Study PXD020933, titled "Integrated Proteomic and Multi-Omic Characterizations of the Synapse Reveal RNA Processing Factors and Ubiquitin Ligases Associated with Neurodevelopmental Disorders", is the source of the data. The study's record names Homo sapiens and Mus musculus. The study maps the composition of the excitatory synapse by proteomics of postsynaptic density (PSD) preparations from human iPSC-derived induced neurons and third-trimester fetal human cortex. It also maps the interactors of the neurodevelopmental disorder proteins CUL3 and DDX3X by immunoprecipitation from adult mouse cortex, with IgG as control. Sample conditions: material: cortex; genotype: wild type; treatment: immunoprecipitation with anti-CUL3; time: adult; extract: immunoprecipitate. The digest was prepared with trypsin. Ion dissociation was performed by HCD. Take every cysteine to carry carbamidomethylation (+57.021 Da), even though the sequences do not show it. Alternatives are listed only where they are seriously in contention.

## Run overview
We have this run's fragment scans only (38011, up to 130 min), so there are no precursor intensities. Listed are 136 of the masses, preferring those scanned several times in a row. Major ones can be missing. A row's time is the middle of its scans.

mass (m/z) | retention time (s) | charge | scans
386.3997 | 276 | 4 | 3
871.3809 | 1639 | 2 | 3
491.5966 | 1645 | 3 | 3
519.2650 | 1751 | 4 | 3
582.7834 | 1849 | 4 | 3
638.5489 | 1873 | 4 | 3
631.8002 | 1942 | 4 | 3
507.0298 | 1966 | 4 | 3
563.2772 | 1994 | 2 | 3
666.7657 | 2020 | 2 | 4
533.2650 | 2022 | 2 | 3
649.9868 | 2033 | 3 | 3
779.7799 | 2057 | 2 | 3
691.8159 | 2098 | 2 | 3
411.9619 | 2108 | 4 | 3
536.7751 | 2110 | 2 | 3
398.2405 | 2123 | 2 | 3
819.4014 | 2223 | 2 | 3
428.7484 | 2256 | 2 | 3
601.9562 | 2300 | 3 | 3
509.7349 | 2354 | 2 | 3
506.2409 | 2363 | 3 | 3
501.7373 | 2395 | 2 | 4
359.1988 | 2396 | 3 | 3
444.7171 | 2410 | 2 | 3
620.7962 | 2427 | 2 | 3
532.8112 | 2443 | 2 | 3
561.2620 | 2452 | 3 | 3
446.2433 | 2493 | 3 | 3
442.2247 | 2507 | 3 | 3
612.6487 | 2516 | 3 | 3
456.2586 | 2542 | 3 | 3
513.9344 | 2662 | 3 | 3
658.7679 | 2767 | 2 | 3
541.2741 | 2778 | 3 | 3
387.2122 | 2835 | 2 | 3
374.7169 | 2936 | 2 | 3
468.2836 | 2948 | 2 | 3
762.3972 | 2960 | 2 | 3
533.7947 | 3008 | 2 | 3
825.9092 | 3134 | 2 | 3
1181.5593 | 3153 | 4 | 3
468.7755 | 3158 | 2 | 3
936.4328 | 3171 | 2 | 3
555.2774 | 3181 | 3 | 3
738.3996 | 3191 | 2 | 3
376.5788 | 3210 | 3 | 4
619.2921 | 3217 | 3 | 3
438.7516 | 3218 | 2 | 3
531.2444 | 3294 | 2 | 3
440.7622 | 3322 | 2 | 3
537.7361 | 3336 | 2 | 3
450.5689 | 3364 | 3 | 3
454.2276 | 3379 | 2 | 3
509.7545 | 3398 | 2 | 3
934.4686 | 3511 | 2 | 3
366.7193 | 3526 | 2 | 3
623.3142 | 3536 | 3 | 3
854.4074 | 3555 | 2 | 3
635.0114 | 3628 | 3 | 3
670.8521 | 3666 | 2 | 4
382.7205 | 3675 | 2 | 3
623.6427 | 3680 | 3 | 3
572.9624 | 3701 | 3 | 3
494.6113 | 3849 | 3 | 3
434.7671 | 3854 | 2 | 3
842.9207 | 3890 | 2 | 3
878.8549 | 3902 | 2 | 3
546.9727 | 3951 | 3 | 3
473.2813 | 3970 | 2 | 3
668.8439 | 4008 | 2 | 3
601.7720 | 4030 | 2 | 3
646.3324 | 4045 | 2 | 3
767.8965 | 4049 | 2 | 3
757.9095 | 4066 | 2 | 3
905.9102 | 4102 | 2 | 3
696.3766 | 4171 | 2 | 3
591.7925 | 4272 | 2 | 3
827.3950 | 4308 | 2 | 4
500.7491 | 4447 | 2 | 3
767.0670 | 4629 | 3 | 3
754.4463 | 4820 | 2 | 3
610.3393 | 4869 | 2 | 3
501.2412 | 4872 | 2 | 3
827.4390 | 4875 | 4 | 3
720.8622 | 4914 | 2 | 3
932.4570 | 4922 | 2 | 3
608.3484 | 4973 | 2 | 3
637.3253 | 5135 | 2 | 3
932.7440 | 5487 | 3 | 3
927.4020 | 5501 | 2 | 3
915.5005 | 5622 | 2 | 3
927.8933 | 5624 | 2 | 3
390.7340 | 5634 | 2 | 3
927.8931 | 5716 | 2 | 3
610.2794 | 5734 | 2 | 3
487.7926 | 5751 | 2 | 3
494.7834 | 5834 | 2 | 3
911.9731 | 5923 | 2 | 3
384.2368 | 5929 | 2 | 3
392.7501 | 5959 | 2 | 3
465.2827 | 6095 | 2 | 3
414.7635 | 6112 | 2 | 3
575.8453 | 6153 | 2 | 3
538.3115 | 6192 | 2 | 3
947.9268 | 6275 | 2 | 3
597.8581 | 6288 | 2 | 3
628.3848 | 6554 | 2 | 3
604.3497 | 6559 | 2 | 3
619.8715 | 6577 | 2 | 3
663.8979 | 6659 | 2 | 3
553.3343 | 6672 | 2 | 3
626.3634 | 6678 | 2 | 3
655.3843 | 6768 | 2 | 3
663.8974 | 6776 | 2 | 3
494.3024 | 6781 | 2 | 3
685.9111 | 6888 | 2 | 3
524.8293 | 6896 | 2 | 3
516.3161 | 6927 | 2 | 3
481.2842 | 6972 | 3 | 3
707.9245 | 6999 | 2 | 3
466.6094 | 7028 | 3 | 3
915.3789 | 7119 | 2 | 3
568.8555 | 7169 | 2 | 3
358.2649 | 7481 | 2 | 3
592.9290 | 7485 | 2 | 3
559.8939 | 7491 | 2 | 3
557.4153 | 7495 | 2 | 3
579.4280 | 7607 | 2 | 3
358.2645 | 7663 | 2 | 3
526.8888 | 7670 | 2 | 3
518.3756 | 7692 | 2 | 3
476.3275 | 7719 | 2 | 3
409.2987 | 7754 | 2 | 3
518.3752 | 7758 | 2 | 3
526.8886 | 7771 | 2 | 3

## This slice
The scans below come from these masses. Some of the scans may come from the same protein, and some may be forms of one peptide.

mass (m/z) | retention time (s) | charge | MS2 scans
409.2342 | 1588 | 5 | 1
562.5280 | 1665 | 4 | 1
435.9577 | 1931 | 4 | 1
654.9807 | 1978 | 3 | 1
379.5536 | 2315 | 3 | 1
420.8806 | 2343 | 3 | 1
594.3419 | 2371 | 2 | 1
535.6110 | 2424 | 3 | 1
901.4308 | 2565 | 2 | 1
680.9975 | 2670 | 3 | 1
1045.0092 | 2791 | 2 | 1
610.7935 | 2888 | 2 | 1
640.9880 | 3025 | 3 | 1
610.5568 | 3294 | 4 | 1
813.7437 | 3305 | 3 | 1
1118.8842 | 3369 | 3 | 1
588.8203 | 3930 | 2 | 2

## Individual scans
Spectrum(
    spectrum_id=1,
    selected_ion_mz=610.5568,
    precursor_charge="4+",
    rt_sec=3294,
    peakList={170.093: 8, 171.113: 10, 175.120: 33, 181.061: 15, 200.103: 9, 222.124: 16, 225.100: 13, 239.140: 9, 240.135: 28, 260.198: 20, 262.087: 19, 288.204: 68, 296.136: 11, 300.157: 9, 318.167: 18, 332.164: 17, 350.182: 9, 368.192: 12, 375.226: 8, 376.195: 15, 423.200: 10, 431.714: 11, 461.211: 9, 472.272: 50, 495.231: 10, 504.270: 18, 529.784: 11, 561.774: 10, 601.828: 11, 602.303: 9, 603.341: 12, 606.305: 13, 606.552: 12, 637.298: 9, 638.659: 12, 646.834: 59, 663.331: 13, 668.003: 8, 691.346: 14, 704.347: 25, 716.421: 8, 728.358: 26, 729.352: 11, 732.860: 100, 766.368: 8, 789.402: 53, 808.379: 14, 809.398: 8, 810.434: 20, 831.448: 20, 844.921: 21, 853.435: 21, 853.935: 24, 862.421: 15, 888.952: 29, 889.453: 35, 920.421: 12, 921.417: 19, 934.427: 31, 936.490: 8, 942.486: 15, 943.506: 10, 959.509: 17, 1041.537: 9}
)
Explained peaks:
171.113 → internal LG
175.120 → y1
200.103 → internal QA
222.124 → b2-18
225.100 → internal SH
240.135 → b2
288.204 → y2
296.136 → internal ASH
332.164 → b6^2+
350.182 → b3-18
368.192 → b3
423.200 → b8-17^2+
431.714 → b8^2+
472.272 → y7^2+
529.784 → y8^2+
606.305 → parent-17^4+
606.552 → parent-17^4+ 13C
638.659 → y16^3+
646.834 → y10^2+
663.331 → b6
691.346 → y18^3+
704.347 → y11^2+
732.860 → y12^2+
789.402 → y13^2+
844.921 → y14-17^2+
853.435 → y14^2+
853.935 → y14^2+ 13C
862.421 → b8
888.952 → y15^2+
889.453 → y15^2+ 13C
1041.537 → y8-17
Top hit: (pyro)-QKQASHAQLGDAYDQEIRELR
ID confidence: 0.99
From: Neurofilament medium polypeptide (Nefm, P08553)

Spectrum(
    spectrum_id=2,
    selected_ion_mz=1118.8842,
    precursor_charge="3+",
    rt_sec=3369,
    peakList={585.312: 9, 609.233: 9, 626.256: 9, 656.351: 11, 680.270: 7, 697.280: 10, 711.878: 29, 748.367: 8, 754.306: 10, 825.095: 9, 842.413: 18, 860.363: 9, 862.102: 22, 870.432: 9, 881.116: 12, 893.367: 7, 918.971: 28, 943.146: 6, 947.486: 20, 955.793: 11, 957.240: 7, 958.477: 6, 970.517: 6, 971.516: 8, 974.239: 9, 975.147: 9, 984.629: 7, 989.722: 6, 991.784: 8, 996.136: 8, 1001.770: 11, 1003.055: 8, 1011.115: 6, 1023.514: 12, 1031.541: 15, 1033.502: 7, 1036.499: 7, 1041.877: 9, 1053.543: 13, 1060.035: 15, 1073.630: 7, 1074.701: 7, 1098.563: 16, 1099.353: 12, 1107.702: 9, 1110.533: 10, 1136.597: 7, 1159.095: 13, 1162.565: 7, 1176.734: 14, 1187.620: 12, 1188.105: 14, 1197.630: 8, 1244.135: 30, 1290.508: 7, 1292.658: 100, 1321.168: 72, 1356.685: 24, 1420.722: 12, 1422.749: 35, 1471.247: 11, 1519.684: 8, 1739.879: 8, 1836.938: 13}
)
Explained peaks:
585.312 → y6
656.351 → y7
697.280 → b9-17
711.878 → y16^2+
754.306 → b10-17
842.413 → y9
970.517 → y10
971.516 → y10 13C
1098.563 → y12
1197.630 → y13
1422.749 → y16
Top hit: GN(deam)DGAVGAAGPPGPTGPTGPPGFPGAVGAKGEAGPQGAR as its M+2 isotope
ID confidence: 0.60
From: Collagen alpha-1(I) chain (Col1a1, P11087), if the peptide is right

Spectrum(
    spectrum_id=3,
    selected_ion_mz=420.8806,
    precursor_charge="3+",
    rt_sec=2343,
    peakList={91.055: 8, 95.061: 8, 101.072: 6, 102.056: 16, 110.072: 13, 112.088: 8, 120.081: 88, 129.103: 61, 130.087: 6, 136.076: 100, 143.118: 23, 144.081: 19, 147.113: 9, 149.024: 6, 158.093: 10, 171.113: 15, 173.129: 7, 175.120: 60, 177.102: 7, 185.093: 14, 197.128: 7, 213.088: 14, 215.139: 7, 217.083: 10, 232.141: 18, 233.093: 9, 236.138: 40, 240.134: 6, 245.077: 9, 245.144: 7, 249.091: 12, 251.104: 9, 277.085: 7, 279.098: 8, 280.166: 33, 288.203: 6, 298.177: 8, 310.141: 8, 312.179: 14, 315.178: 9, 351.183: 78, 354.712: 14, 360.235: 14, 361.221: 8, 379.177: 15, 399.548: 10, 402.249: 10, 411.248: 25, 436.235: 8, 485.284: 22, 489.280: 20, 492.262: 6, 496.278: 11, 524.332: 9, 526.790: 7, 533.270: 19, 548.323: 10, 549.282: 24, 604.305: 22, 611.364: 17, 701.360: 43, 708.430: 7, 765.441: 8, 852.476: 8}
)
Explained peaks:
102.056 → E immonium
112.088 → R-17 immonium
158.093 → y1-17
175.120 → y1
213.088 → b2-64
232.141 → y2
236.138 → y4-18^2+
245.144 → y4^2+
249.091 → a2
277.085 → b2
351.183 → y6^2+
360.235 → y3
399.548 → parent-64^3+
436.235 → y8^2+
489.280 → y4
496.278 → b5-64
604.305 → y5
701.360 → y6
Top hit: M(ox)EIGLPDEKGR
ID confidence: 0.99
From: Vesicle-fusing ATPase (Nsf, P46460)

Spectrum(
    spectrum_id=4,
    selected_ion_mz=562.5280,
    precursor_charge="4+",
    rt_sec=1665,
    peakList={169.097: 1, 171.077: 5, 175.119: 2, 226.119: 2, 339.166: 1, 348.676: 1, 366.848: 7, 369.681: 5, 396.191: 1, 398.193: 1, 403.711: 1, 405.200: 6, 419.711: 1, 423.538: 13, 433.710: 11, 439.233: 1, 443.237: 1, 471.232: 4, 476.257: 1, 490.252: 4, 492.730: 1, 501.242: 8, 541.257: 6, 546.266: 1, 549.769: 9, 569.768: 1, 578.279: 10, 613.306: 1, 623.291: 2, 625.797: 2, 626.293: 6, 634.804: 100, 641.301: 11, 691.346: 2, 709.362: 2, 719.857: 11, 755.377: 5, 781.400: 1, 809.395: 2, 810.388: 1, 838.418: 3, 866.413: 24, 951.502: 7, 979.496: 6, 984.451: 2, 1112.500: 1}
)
Explained peaks:
171.077 → internal P(ox)G
175.119 → y1
339.166 → internal PGPS
366.848 → y11^3+
396.191 → b9-18^2+
405.200 → b9^2+
423.538 → y13^3+
433.710 → b10^2+
443.237 → a5
471.232 → b5
490.252 → b11^2+
492.730 → y10-17^2+
501.242 → y10^2+
541.257 → y11-17^2+
546.266 → y6
549.769 → y11^2+
569.768 → y12-17^2+
578.279 → y12^2+
625.797 → y13-18^2+
626.293 → y13-17^2+
634.804 → y13^2+
691.346 → y14^2+
719.857 → y15^2+
781.400 → a9
809.395 → b9
838.418 → a10
866.413 → b10
951.502 → a11
979.496 → b11
984.451 → y10-17
Top hit: GARGEPGPSGLP(ox)GPP(ox)GERGGP(ox)GSR
ID confidence: 0.40
From: Collagen alpha-1(I) chain (Col1a1, P11087), if the peptide is right

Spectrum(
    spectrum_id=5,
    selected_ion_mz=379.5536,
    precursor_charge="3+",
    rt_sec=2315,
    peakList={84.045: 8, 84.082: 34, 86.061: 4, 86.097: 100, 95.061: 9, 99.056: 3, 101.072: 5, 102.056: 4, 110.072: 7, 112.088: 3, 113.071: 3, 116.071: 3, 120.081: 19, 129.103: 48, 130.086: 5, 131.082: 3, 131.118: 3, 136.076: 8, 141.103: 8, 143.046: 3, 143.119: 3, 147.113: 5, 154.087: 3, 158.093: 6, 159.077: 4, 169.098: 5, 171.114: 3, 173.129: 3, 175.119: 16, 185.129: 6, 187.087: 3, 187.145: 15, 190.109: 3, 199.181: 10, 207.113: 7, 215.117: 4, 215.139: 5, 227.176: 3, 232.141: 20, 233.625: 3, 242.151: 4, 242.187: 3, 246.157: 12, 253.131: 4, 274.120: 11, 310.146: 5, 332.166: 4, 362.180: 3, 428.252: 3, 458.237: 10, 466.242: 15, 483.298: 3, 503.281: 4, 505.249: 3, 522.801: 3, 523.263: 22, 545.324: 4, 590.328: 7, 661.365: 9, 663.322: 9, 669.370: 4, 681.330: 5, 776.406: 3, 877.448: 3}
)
Explained peaks:
84.082 → K-17 immonium
86.097 → L/I immonium
112.088 → R-17 immonium
120.081 → F immonium
131.082 → internal GT-28
143.119 → internal LG-28
158.093 → y1-17
159.077 → internal GT
171.114 → internal LG
175.119 → y1
187.145 → internal TL-28
190.109 → y3^2+
215.117 → y2-17
215.139 → internal TL
232.141 → y2
233.625 → y4^2+
242.187 → b2
253.131 → y5-18^2+
332.166 → y7-18^2+
362.180 → y3-17
466.242 → y4
503.281 → y10-18^2+
505.249 → y5-18
523.263 → y5
663.322 → y7-18
681.330 → y7
776.406 → y8-18
877.448 → y9-18
Top hit: IKTLGTGSFGR
ID confidence: 0.98
From: cAMP-dependent protein kinase catalytic subunit alpha (Prkaca, P05132)

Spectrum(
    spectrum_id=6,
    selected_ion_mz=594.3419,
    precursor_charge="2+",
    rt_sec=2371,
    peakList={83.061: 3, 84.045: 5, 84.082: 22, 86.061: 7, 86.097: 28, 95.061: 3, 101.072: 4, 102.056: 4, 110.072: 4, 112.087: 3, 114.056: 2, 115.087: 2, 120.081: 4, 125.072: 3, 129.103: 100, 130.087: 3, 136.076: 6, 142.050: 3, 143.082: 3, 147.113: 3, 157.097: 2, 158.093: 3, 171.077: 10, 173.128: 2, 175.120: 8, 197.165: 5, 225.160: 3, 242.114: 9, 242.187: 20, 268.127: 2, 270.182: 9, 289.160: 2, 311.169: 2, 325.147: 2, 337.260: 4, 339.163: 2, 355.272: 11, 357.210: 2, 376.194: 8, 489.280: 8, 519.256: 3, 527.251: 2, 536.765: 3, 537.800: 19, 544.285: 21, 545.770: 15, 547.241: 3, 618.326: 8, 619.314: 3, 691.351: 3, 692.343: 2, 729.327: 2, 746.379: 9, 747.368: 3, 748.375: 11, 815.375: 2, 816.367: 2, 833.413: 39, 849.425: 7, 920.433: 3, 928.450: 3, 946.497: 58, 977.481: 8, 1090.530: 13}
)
Explained peaks:
84.045 → E-18 immonium
84.082 → K-17 immonium
86.097 → L/I immonium
101.072 → Q immonium
102.056 → E immonium
112.087 → R-17 immonium
158.093 → y1-17
175.120 → y1
225.160 → b2-17
242.187 → b2
289.160 → y3
337.260 → b3-18
355.272 → b3
376.194 → y4
489.280 → y5
537.800 → y10^2+
618.326 → y6
746.379 → y7
833.413 → y8
946.497 → y9
Top hit: LKLSQELSGGR
ID confidence: 0.99
From: Actin-related protein 3B (Actr3b, Q641P0)

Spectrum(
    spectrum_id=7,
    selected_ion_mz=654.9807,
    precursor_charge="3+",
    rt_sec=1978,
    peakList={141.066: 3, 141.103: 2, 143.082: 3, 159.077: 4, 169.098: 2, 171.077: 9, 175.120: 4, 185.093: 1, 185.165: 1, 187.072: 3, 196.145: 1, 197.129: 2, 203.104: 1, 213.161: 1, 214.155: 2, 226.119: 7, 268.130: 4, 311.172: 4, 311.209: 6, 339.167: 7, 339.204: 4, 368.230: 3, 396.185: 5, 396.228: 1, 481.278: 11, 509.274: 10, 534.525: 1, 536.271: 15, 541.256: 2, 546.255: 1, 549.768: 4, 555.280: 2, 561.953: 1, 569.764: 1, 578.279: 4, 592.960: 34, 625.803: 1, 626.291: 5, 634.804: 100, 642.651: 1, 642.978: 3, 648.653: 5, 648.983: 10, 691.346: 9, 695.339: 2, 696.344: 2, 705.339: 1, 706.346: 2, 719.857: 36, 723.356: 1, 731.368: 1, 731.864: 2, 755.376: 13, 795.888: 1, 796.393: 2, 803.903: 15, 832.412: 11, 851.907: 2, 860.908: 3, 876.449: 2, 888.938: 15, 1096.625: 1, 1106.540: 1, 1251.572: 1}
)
Explained peaks:
143.082 → internal P(ox)G-28
159.077 → a2
171.077 → internal P(ox)G
175.120 → y1
185.093 → internal PS
187.072 → b2
268.130 → internal P(ox)GP
339.167 → internal PGPS
509.274 → internal PGPSGL
541.256 → y11-17^2+
549.768 → y11^2+
569.764 → y12-17^2+
578.279 → y12^2+
592.960 → y19^3+
625.803 → y13-18^2+
626.291 → y13-17^2+
634.804 → y13^2+
648.983 → parent-18^3+
691.346 → y14^2+
695.339 → b8
719.857 → y15^2+
888.938 → y19^2+
1251.572 → y13-17
Top hit: GEPGPSGLP(ox)GPP(ox)GERGGP(ox)GSR
ID confidence: 0.35
From: Collagen alpha-1(I) chain (Col1a1, P11087), if the peptide is right

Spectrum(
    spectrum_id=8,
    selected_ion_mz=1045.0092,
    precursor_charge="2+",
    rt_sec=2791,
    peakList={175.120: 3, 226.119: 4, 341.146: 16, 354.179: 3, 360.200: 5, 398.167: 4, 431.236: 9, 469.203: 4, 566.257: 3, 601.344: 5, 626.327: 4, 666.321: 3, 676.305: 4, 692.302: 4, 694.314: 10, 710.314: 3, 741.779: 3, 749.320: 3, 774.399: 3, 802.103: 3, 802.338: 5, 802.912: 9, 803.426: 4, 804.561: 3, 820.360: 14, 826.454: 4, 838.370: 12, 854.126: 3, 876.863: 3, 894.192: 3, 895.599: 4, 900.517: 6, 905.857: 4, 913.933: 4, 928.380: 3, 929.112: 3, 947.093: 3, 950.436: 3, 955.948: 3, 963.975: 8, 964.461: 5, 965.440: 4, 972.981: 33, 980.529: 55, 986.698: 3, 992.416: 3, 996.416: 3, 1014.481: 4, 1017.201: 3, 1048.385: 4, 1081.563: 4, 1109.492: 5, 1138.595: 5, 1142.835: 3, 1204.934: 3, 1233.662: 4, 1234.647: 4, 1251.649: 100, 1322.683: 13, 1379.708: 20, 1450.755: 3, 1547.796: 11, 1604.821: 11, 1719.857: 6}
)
Explained peaks:
175.120 → y1
226.119 → internal PQ
341.146 → internal PGAD
360.200 → y3
398.167 → internal PGADG
431.236 → y4
601.344 → y6
692.302 → b9-18
710.314 → b9
749.320 → b10-18
774.399 → y17^2+
802.912 → y18^2+
826.454 → y8
963.975 → y22-18^2+
964.461 → y22-17^2+
972.981 → y22^2+
980.529 → y10
1081.563 → y11
1109.492 → b14
1138.595 → y12
1322.683 → y14
1379.708 → y15
1450.755 → y16
1547.796 → y17
1604.821 → y18
1719.857 → y19
Top hit: GSPGADGPAGSPGTPGPQGIAGQR
ID confidence: 0.99
From: Collagen alpha-1(I) chain (Col1a1, P11087)

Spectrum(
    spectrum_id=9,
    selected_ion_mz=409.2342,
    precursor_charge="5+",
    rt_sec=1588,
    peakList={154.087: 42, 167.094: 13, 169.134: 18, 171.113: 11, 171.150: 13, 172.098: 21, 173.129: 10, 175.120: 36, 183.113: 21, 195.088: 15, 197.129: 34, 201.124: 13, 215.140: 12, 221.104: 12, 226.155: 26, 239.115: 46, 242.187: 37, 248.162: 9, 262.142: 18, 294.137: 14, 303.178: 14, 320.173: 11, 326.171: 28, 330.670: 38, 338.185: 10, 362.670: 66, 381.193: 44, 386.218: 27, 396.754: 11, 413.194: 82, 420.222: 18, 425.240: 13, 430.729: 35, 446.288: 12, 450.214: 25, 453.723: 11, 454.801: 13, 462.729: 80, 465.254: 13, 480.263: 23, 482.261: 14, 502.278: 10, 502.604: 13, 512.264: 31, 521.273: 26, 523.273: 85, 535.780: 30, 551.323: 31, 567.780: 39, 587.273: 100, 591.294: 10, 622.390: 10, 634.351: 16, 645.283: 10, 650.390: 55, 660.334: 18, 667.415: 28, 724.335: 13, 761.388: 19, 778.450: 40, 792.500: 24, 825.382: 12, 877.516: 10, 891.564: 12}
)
Explained peaks:
175.120 → y1
242.187 → b2
262.142 → y4-64^2+
294.137 → y4^2+
303.178 → y2
320.173 → internal VTH-18
326.171 → internal PVE
330.670 → y5-64^2+
338.185 → internal VTH
362.670 → y5^2+
381.193 → y6-64^2+
386.218 → y3-64
396.754 → b7^2+
413.194 → y6^2+
425.240 → internal PVEV
430.729 → y7-64^2+
446.288 → b8^2+
450.214 → y3
453.723 → y7-18^2+
462.729 → y7^2+
480.263 → y8-64^2+
512.264 → y8^2+
523.273 → y4-64
551.323 → internal PKPVE
567.780 → y9-17^2+
587.273 → y4
650.390 → internal PKPVEV
660.334 → y5-64
724.335 → y5
792.500 → b7
825.382 → y6
891.564 → b8
Top hit: IKPKPVEVQVVTHHM(ox)QR
ID confidence: 0.99
From: Actin-related protein 3B (Actr3b, Q641P0)

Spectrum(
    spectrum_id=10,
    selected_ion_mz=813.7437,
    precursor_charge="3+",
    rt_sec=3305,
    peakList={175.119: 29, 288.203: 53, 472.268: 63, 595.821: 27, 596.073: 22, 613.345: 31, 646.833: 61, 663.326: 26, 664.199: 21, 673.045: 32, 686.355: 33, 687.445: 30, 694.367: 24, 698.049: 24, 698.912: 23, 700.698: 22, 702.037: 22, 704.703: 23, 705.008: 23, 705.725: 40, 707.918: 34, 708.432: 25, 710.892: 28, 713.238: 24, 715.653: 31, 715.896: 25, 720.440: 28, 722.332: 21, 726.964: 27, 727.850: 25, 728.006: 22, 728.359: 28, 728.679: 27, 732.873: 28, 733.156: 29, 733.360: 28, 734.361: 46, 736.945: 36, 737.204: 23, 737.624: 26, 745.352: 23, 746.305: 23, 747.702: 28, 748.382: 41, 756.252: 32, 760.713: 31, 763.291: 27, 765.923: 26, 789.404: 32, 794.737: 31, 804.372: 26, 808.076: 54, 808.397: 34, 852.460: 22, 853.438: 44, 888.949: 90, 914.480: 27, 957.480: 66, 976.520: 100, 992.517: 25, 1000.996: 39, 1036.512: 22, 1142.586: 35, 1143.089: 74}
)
Same neutral mass as scan 1, at another charge and at about the same time. Shared peaks include that scan's b6, y1, y2, y7^2+, y10^2+, y13^2+, y14^2+ and y15^2+.
Explained peaks:
175.119 → y1
288.203 → y2
472.268 → y7^2+
646.833 → y10^2+
663.326 → b6
734.361 → b7
789.404 → y13^2+
804.372 → b15-17^2+
808.076 → parent-17^3+
853.438 → y14^2+
888.949 → y15^2+
957.480 → y16^2+
1000.996 → y17^2+
1036.512 → y18^2+
Top hit: (pyro)-QKQASHAQLGDAYDQEIRELR
ID confidence: 0.99
From: Neurofilament medium polypeptide (Nefm, P08553)

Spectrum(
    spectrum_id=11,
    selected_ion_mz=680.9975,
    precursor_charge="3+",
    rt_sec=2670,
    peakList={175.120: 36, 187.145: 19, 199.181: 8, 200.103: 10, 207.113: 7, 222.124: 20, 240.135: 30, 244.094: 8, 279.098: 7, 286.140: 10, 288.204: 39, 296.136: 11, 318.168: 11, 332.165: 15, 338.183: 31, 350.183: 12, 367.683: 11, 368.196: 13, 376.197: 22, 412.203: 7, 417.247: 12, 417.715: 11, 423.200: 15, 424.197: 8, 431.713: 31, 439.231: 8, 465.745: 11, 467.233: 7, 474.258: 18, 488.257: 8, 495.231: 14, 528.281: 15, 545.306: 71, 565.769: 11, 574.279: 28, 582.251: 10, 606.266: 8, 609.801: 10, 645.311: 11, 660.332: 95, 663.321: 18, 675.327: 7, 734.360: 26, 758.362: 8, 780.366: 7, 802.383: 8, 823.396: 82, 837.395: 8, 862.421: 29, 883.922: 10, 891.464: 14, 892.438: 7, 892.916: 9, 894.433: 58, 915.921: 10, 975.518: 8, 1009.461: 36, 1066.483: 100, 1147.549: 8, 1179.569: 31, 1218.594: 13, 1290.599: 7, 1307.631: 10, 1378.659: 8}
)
Against scan 1, this peptide measures about 398.23 Da lighter. Shared peaks include that scan's b2, b3, b6, b6^2+, b8, b8^2+, y1 and y2.
Explained peaks:
175.120 → y1
200.103 → internal QA
222.124 → b2-18
240.135 → b2
244.094 → internal DQ
279.098 → internal YD
286.140 → internal LGD
288.204 → y2
296.136 → internal ASH
332.165 → b6^2+
350.183 → b3-18
367.683 → b7^2+
368.196 → b3
412.203 → y6^2+
417.247 → y3
423.200 → b8-17^2+
424.197 → internal QASH
431.713 → b8^2+
439.231 → b4
488.257 → b9^2+
528.281 → y4-17
545.306 → y4
565.769 → b11-17^2+
574.279 → b11^2+
609.801 → b12^2+
645.311 → b6-18
660.332 → y5
663.321 → b6
675.327 → parent-17^3+
734.360 → b7
758.362 → y13^2+
823.396 → y6
837.395 → y15^2+
862.421 → b8
892.916 → y16-17^2+
894.433 → y7
1009.461 → y8
1066.483 → y9
1147.549 → b11
1179.569 → y10
1218.594 → b12
1290.599 → y11-17
1307.631 → y11
1378.659 → y12
Top hit: (pyro)-QKQASHAQLGDAYDQEIR
ID confidence: 0.99
From: Neurofilament medium polypeptide (Nefm, P08553)

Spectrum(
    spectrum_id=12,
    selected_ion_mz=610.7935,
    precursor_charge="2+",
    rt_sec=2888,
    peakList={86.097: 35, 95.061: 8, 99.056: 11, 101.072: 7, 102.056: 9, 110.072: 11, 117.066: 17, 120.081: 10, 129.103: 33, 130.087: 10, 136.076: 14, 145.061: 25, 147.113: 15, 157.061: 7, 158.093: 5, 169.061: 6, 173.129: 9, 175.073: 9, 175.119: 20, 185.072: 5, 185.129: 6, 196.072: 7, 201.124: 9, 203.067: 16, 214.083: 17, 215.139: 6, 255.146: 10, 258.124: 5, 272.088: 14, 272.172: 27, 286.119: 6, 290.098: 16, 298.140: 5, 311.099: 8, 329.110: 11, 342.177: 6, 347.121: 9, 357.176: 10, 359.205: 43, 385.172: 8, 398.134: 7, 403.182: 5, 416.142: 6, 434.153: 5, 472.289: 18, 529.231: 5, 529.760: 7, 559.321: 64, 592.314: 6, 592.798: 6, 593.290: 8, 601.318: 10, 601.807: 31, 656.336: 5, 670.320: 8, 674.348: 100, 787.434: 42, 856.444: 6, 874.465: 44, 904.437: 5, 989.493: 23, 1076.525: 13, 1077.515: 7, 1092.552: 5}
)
Explained peaks:
86.097 → L/I immonium
117.066 → a2
145.061 → b2
157.061 → internal SS-18
158.093 → y1-17
173.129 → internal SL-28
175.073 → internal SS
175.119 → y1
201.124 → internal SL
203.067 → internal SD
214.083 → b3-18
255.146 → y2-17
272.088 → internal SSD-18
272.172 → y2
290.098 → internal SSD
329.110 → b4-18
342.177 → y3-17
347.121 → b4
359.205 → y3
403.182 → internal SDSL
416.142 → b5-18
434.153 → b5
472.289 → y4
529.231 → b6-18
529.760 → y10-18^2+
559.321 → y5
656.336 → y6-18
674.348 → y6
787.434 → y7
874.465 → y8
989.493 → y9
1076.525 → y10
Top hit: GSSDSLDSLSPR
ID confidence: 0.99
From: Neurabin-1 (Ppp1r9a, H3BJD6)

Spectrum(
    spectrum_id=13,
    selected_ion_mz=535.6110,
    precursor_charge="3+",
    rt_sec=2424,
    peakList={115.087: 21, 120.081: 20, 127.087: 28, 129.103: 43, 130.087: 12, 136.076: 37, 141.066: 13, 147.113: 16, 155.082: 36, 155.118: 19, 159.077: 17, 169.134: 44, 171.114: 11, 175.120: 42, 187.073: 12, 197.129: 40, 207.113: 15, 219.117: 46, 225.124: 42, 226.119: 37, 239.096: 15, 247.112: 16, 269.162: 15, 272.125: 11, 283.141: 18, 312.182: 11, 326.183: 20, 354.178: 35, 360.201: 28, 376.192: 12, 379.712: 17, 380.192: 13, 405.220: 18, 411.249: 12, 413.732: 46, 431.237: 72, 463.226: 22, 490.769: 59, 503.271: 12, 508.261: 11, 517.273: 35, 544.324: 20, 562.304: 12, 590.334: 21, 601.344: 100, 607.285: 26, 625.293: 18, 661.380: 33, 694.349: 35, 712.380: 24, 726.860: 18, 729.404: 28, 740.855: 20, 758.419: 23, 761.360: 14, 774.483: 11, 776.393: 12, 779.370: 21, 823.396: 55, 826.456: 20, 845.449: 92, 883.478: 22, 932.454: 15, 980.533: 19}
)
Relative to scan 8, the neutral mass is about 484.19 Da lighter. The peaks in common include that scan's y1, y3, y4, y6, y8 and y10. Shifted by that mass: that scan's b9 to 226.119 (b3 here), b14 to 625.293 (b8 here).
Explained peaks:
127.087 → a2
141.066 → internal GT-18
155.082 → b2
159.077 → internal GT
171.114 → internal GI
175.120 → y1
226.119 → b3
283.141 → b4
360.201 → y3
380.192 → internal PGPQ
405.220 → y8-17^2+
413.732 → y8^2+
431.237 → y4
490.769 → y10^2+
544.324 → y5
601.344 → y6
607.285 → b8-18
625.293 → b8
712.380 → y7-17
729.404 → y7
761.360 → b10-18
779.370 → b10
826.456 → y8
883.478 → y9
980.533 → y10
Top hit: GPAGSPGTPGPQGIAGQR
ID confidence: 0.99
From: Collagen alpha-1(I) chain (Col1a1, P11087)

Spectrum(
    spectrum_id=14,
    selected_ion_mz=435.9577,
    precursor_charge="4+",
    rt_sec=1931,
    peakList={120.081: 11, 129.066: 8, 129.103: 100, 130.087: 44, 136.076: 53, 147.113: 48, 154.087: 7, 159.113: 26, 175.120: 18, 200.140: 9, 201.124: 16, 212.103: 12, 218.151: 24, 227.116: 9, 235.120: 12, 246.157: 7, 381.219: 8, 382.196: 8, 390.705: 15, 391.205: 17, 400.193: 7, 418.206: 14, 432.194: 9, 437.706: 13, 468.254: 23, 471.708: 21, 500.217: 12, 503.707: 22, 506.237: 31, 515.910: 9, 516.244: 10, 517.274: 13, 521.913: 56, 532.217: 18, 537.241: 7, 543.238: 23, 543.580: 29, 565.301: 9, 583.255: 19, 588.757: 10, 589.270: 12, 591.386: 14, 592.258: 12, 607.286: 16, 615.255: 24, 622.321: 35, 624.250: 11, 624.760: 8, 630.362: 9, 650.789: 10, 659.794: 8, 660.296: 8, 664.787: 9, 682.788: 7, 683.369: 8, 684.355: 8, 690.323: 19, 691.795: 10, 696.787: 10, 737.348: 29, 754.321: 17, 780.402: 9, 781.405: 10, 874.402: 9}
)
Explained peaks:
120.081 → F immonium
129.103 → y1-18
130.087 → y1-17
136.076 → Y immonium
147.113 → y1
200.140 → y2-18
201.124 → b2
218.151 → y2
381.219 → y3
437.706 → y8^2+
468.254 → y4
506.237 → internal SRFD
543.238 → y14^3+
565.301 → y5
588.757 → b10^2+
622.321 → y6
737.348 → y7
874.402 → y8
Top hit: ISRFDTM(ox)HDGPSYAK
ID confidence: 0.99
From: Neurabin-1 (Ppp1r9a, H3BJD6)

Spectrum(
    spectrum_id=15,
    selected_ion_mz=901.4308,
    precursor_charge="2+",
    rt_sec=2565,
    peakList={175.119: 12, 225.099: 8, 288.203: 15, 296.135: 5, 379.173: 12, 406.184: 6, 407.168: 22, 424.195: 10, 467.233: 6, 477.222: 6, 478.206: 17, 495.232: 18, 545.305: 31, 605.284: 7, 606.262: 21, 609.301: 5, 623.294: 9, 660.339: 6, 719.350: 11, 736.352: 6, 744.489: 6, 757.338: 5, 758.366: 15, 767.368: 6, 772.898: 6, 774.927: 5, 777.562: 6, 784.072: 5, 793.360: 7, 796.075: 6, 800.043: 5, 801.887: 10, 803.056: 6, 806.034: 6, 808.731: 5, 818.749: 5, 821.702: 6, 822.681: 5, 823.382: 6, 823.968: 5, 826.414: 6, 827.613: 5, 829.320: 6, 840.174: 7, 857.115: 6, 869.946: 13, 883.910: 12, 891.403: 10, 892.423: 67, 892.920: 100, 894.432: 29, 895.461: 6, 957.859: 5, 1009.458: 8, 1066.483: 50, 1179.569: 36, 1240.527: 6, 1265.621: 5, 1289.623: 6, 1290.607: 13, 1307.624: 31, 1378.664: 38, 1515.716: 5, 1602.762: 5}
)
Against scan 11, the neutral mass is about 239.12 Da lighter. The peaks in common include that scan's y5, y7, y8, y9, y10, y11, y12 and y13^2+. Shifted by that mass: that scan's b6 to 424.195 (b4 here), b7 to 495.232 (b5 here), b8 to 623.294 (b6 here).
Explained peaks:
175.119 → y1
225.099 → internal SH
288.203 → y2
296.135 → internal ASH
406.184 → b4-18
407.168 → b4-17
424.195 → b4
477.222 → b5-18
478.206 → b5-17
495.232 → b5
545.305 → y4
605.284 → b6-18
606.262 → b6-17
623.294 → b6
660.339 → y5
719.350 → b7-17
758.366 → y13^2+
793.360 → y14-17^2+
801.887 → y14^2+
891.403 → b9-17
892.423 → parent-18^2+
892.920 → parent-17^2+
894.432 → y7
1009.458 → y8
1066.483 → y9
1179.569 → y10
1240.527 → b12-17
1289.623 → y11-18
1290.607 → y11-17
1307.624 → y11
1378.664 → y12
1515.716 → y13
1602.762 → y14
Top hit: QASHAQLGDAYDQEIR
ID confidence: 0.99
From: Neurofilament medium polypeptide (Nefm, P08553)

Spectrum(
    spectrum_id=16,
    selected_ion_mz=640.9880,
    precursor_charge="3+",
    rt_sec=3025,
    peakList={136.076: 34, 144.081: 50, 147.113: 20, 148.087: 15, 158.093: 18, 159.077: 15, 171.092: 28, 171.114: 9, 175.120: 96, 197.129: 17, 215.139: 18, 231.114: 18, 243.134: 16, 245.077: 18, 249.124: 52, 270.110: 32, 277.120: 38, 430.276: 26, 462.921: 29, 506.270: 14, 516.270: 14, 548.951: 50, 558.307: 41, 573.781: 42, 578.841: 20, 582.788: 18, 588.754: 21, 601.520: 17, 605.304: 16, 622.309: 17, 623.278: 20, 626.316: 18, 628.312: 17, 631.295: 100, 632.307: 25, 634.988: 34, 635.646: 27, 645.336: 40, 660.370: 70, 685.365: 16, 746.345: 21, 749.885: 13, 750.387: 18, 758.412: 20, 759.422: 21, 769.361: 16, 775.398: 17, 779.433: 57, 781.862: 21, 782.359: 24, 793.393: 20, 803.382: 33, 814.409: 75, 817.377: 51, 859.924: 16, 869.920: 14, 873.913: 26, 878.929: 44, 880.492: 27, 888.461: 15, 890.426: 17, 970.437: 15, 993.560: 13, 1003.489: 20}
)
Explained peaks:
158.093 → y1-17
175.120 → y1
249.124 → a2
277.120 → b2
430.276 → y4
516.270 → b8^2+
548.951 → y14^3+
573.781 → b9^2+
631.295 → b10^2+
634.988 → parent-18^3+
660.370 → y6
685.365 → y12-17^2+
746.345 → b12^2+
749.885 → y13-17^2+
750.387 → y13-17^2+ 13C
775.398 → y7
781.862 → b13^2+
782.359 → b13^2+ 13C
814.409 → y14-17^2+
817.377 → b14^2+
873.913 → b15^2+
878.929 → y15-17^2+
890.426 → y8
Top hit: FEEEARLRDDTEAAIR
ID confidence: 0.99
From: Neurofilament medium polypeptide (Nefm, P08553)

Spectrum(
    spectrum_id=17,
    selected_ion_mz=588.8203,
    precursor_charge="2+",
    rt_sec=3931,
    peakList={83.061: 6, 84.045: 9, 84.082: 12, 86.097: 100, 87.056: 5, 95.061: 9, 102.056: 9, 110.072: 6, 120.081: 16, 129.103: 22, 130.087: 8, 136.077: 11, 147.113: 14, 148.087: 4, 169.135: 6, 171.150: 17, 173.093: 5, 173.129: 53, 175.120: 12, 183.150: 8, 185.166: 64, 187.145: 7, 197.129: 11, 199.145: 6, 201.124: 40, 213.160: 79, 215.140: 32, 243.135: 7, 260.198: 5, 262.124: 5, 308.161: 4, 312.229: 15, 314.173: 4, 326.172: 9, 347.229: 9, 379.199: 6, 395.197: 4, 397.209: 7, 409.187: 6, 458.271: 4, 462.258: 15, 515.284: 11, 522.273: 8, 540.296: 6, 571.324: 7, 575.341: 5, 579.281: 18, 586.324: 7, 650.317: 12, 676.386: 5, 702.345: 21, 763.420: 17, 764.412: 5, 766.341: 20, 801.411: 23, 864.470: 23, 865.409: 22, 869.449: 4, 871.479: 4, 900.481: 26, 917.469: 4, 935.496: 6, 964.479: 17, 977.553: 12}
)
Explained peaks:
86.097 → L/I immonium
175.120 → y1
185.166 → a2
213.160 → b2
312.229 → b3
314.173 → internal VVD
409.187 → y3
458.271 → y4-64
522.273 → y4
702.345 → y6-64
766.341 → y6
801.411 → y7-64
865.409 → y7
900.481 → y8-64
964.479 → y8
Top hit: VLVVDQ(deam)LSM(ox)R
ID confidence: 0.98
From: Syntaxin-binding protein 1 (Stxbp1, O08599)

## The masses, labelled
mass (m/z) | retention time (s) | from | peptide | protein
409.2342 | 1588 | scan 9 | IKPKPVEVQVVTHHM(ox)QR | Actr3b
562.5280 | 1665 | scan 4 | GARGEPGPSGLP(ox)GPP(ox)GERGGP(ox)GSR (only a guess) | Col1a1, if the peptide is right
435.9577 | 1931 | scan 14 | ISRFDTM(ox)HDGPSYAK | Ppp1r9a
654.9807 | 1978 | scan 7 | GEPGPSGLP(ox)GPP(ox)GERGGP(ox)GSR (only a guess) | Col1a1, if the peptide is right
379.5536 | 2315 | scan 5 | IKTLGTGSFGR | Prkaca
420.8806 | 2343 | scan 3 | M(ox)EIGLPDEKGR | Nsf
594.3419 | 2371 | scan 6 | LKLSQELSGGR | Actr3b
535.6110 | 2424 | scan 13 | GPAGSPGTPGPQGIAGQR | Col1a1
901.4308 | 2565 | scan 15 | QASHAQLGDAYDQEIR | Nefm
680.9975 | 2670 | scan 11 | (pyro)-QKQASHAQLGDAYDQEIR | Nefm
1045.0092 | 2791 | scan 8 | GSPGADGPAGSPGTPGPQGIAGQR | Col1a1
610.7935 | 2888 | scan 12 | GSSDSLDSLSPR | Ppp1r9a
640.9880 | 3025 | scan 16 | FEEEARLRDDTEAAIR | Nefm
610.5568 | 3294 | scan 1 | (pyro)-QKQASHAQLGDAYDQEIRELR | Nefm
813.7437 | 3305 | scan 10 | (pyro)-QKQASHAQLGDAYDQEIRELR | Nefm
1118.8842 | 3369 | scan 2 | GN(deam)DGAVGAAGPPGPTGPTGPPGFPGAVGAKGEAGPQGAR as its M+2 isotope (uncertain) | Col1a1, if the peptide is right
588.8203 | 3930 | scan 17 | VLVVDQ(deam)LSM(ox)R | Stxbp1

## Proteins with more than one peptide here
- Scans 1, 10, 11, 15 and 16: 4 peptides of Neurofilament medium polypeptide (Nefm, P08553). These scans cover residues 136-156 and 187-202 of its 848 residues.
- Scans 6 and 9: 2 peptides of Actin-related protein 3B (Actr3b, Q641P0). These scans cover residues 347-374 of its 418 residues.
- Scans 8 and 13: 2 peptides of Collagen alpha-1(I) chain (Col1a1, P11087). These scans cover residues 924-947 of its 1453 residues. Scans 2, 4 and 7 may belong here too.
- Scans 12 and 14: 2 peptides of Neurabin-1 (Ppp1r9a, H3BJD6). These scans cover residues 124-138 and 183-194 of its 1292 residues.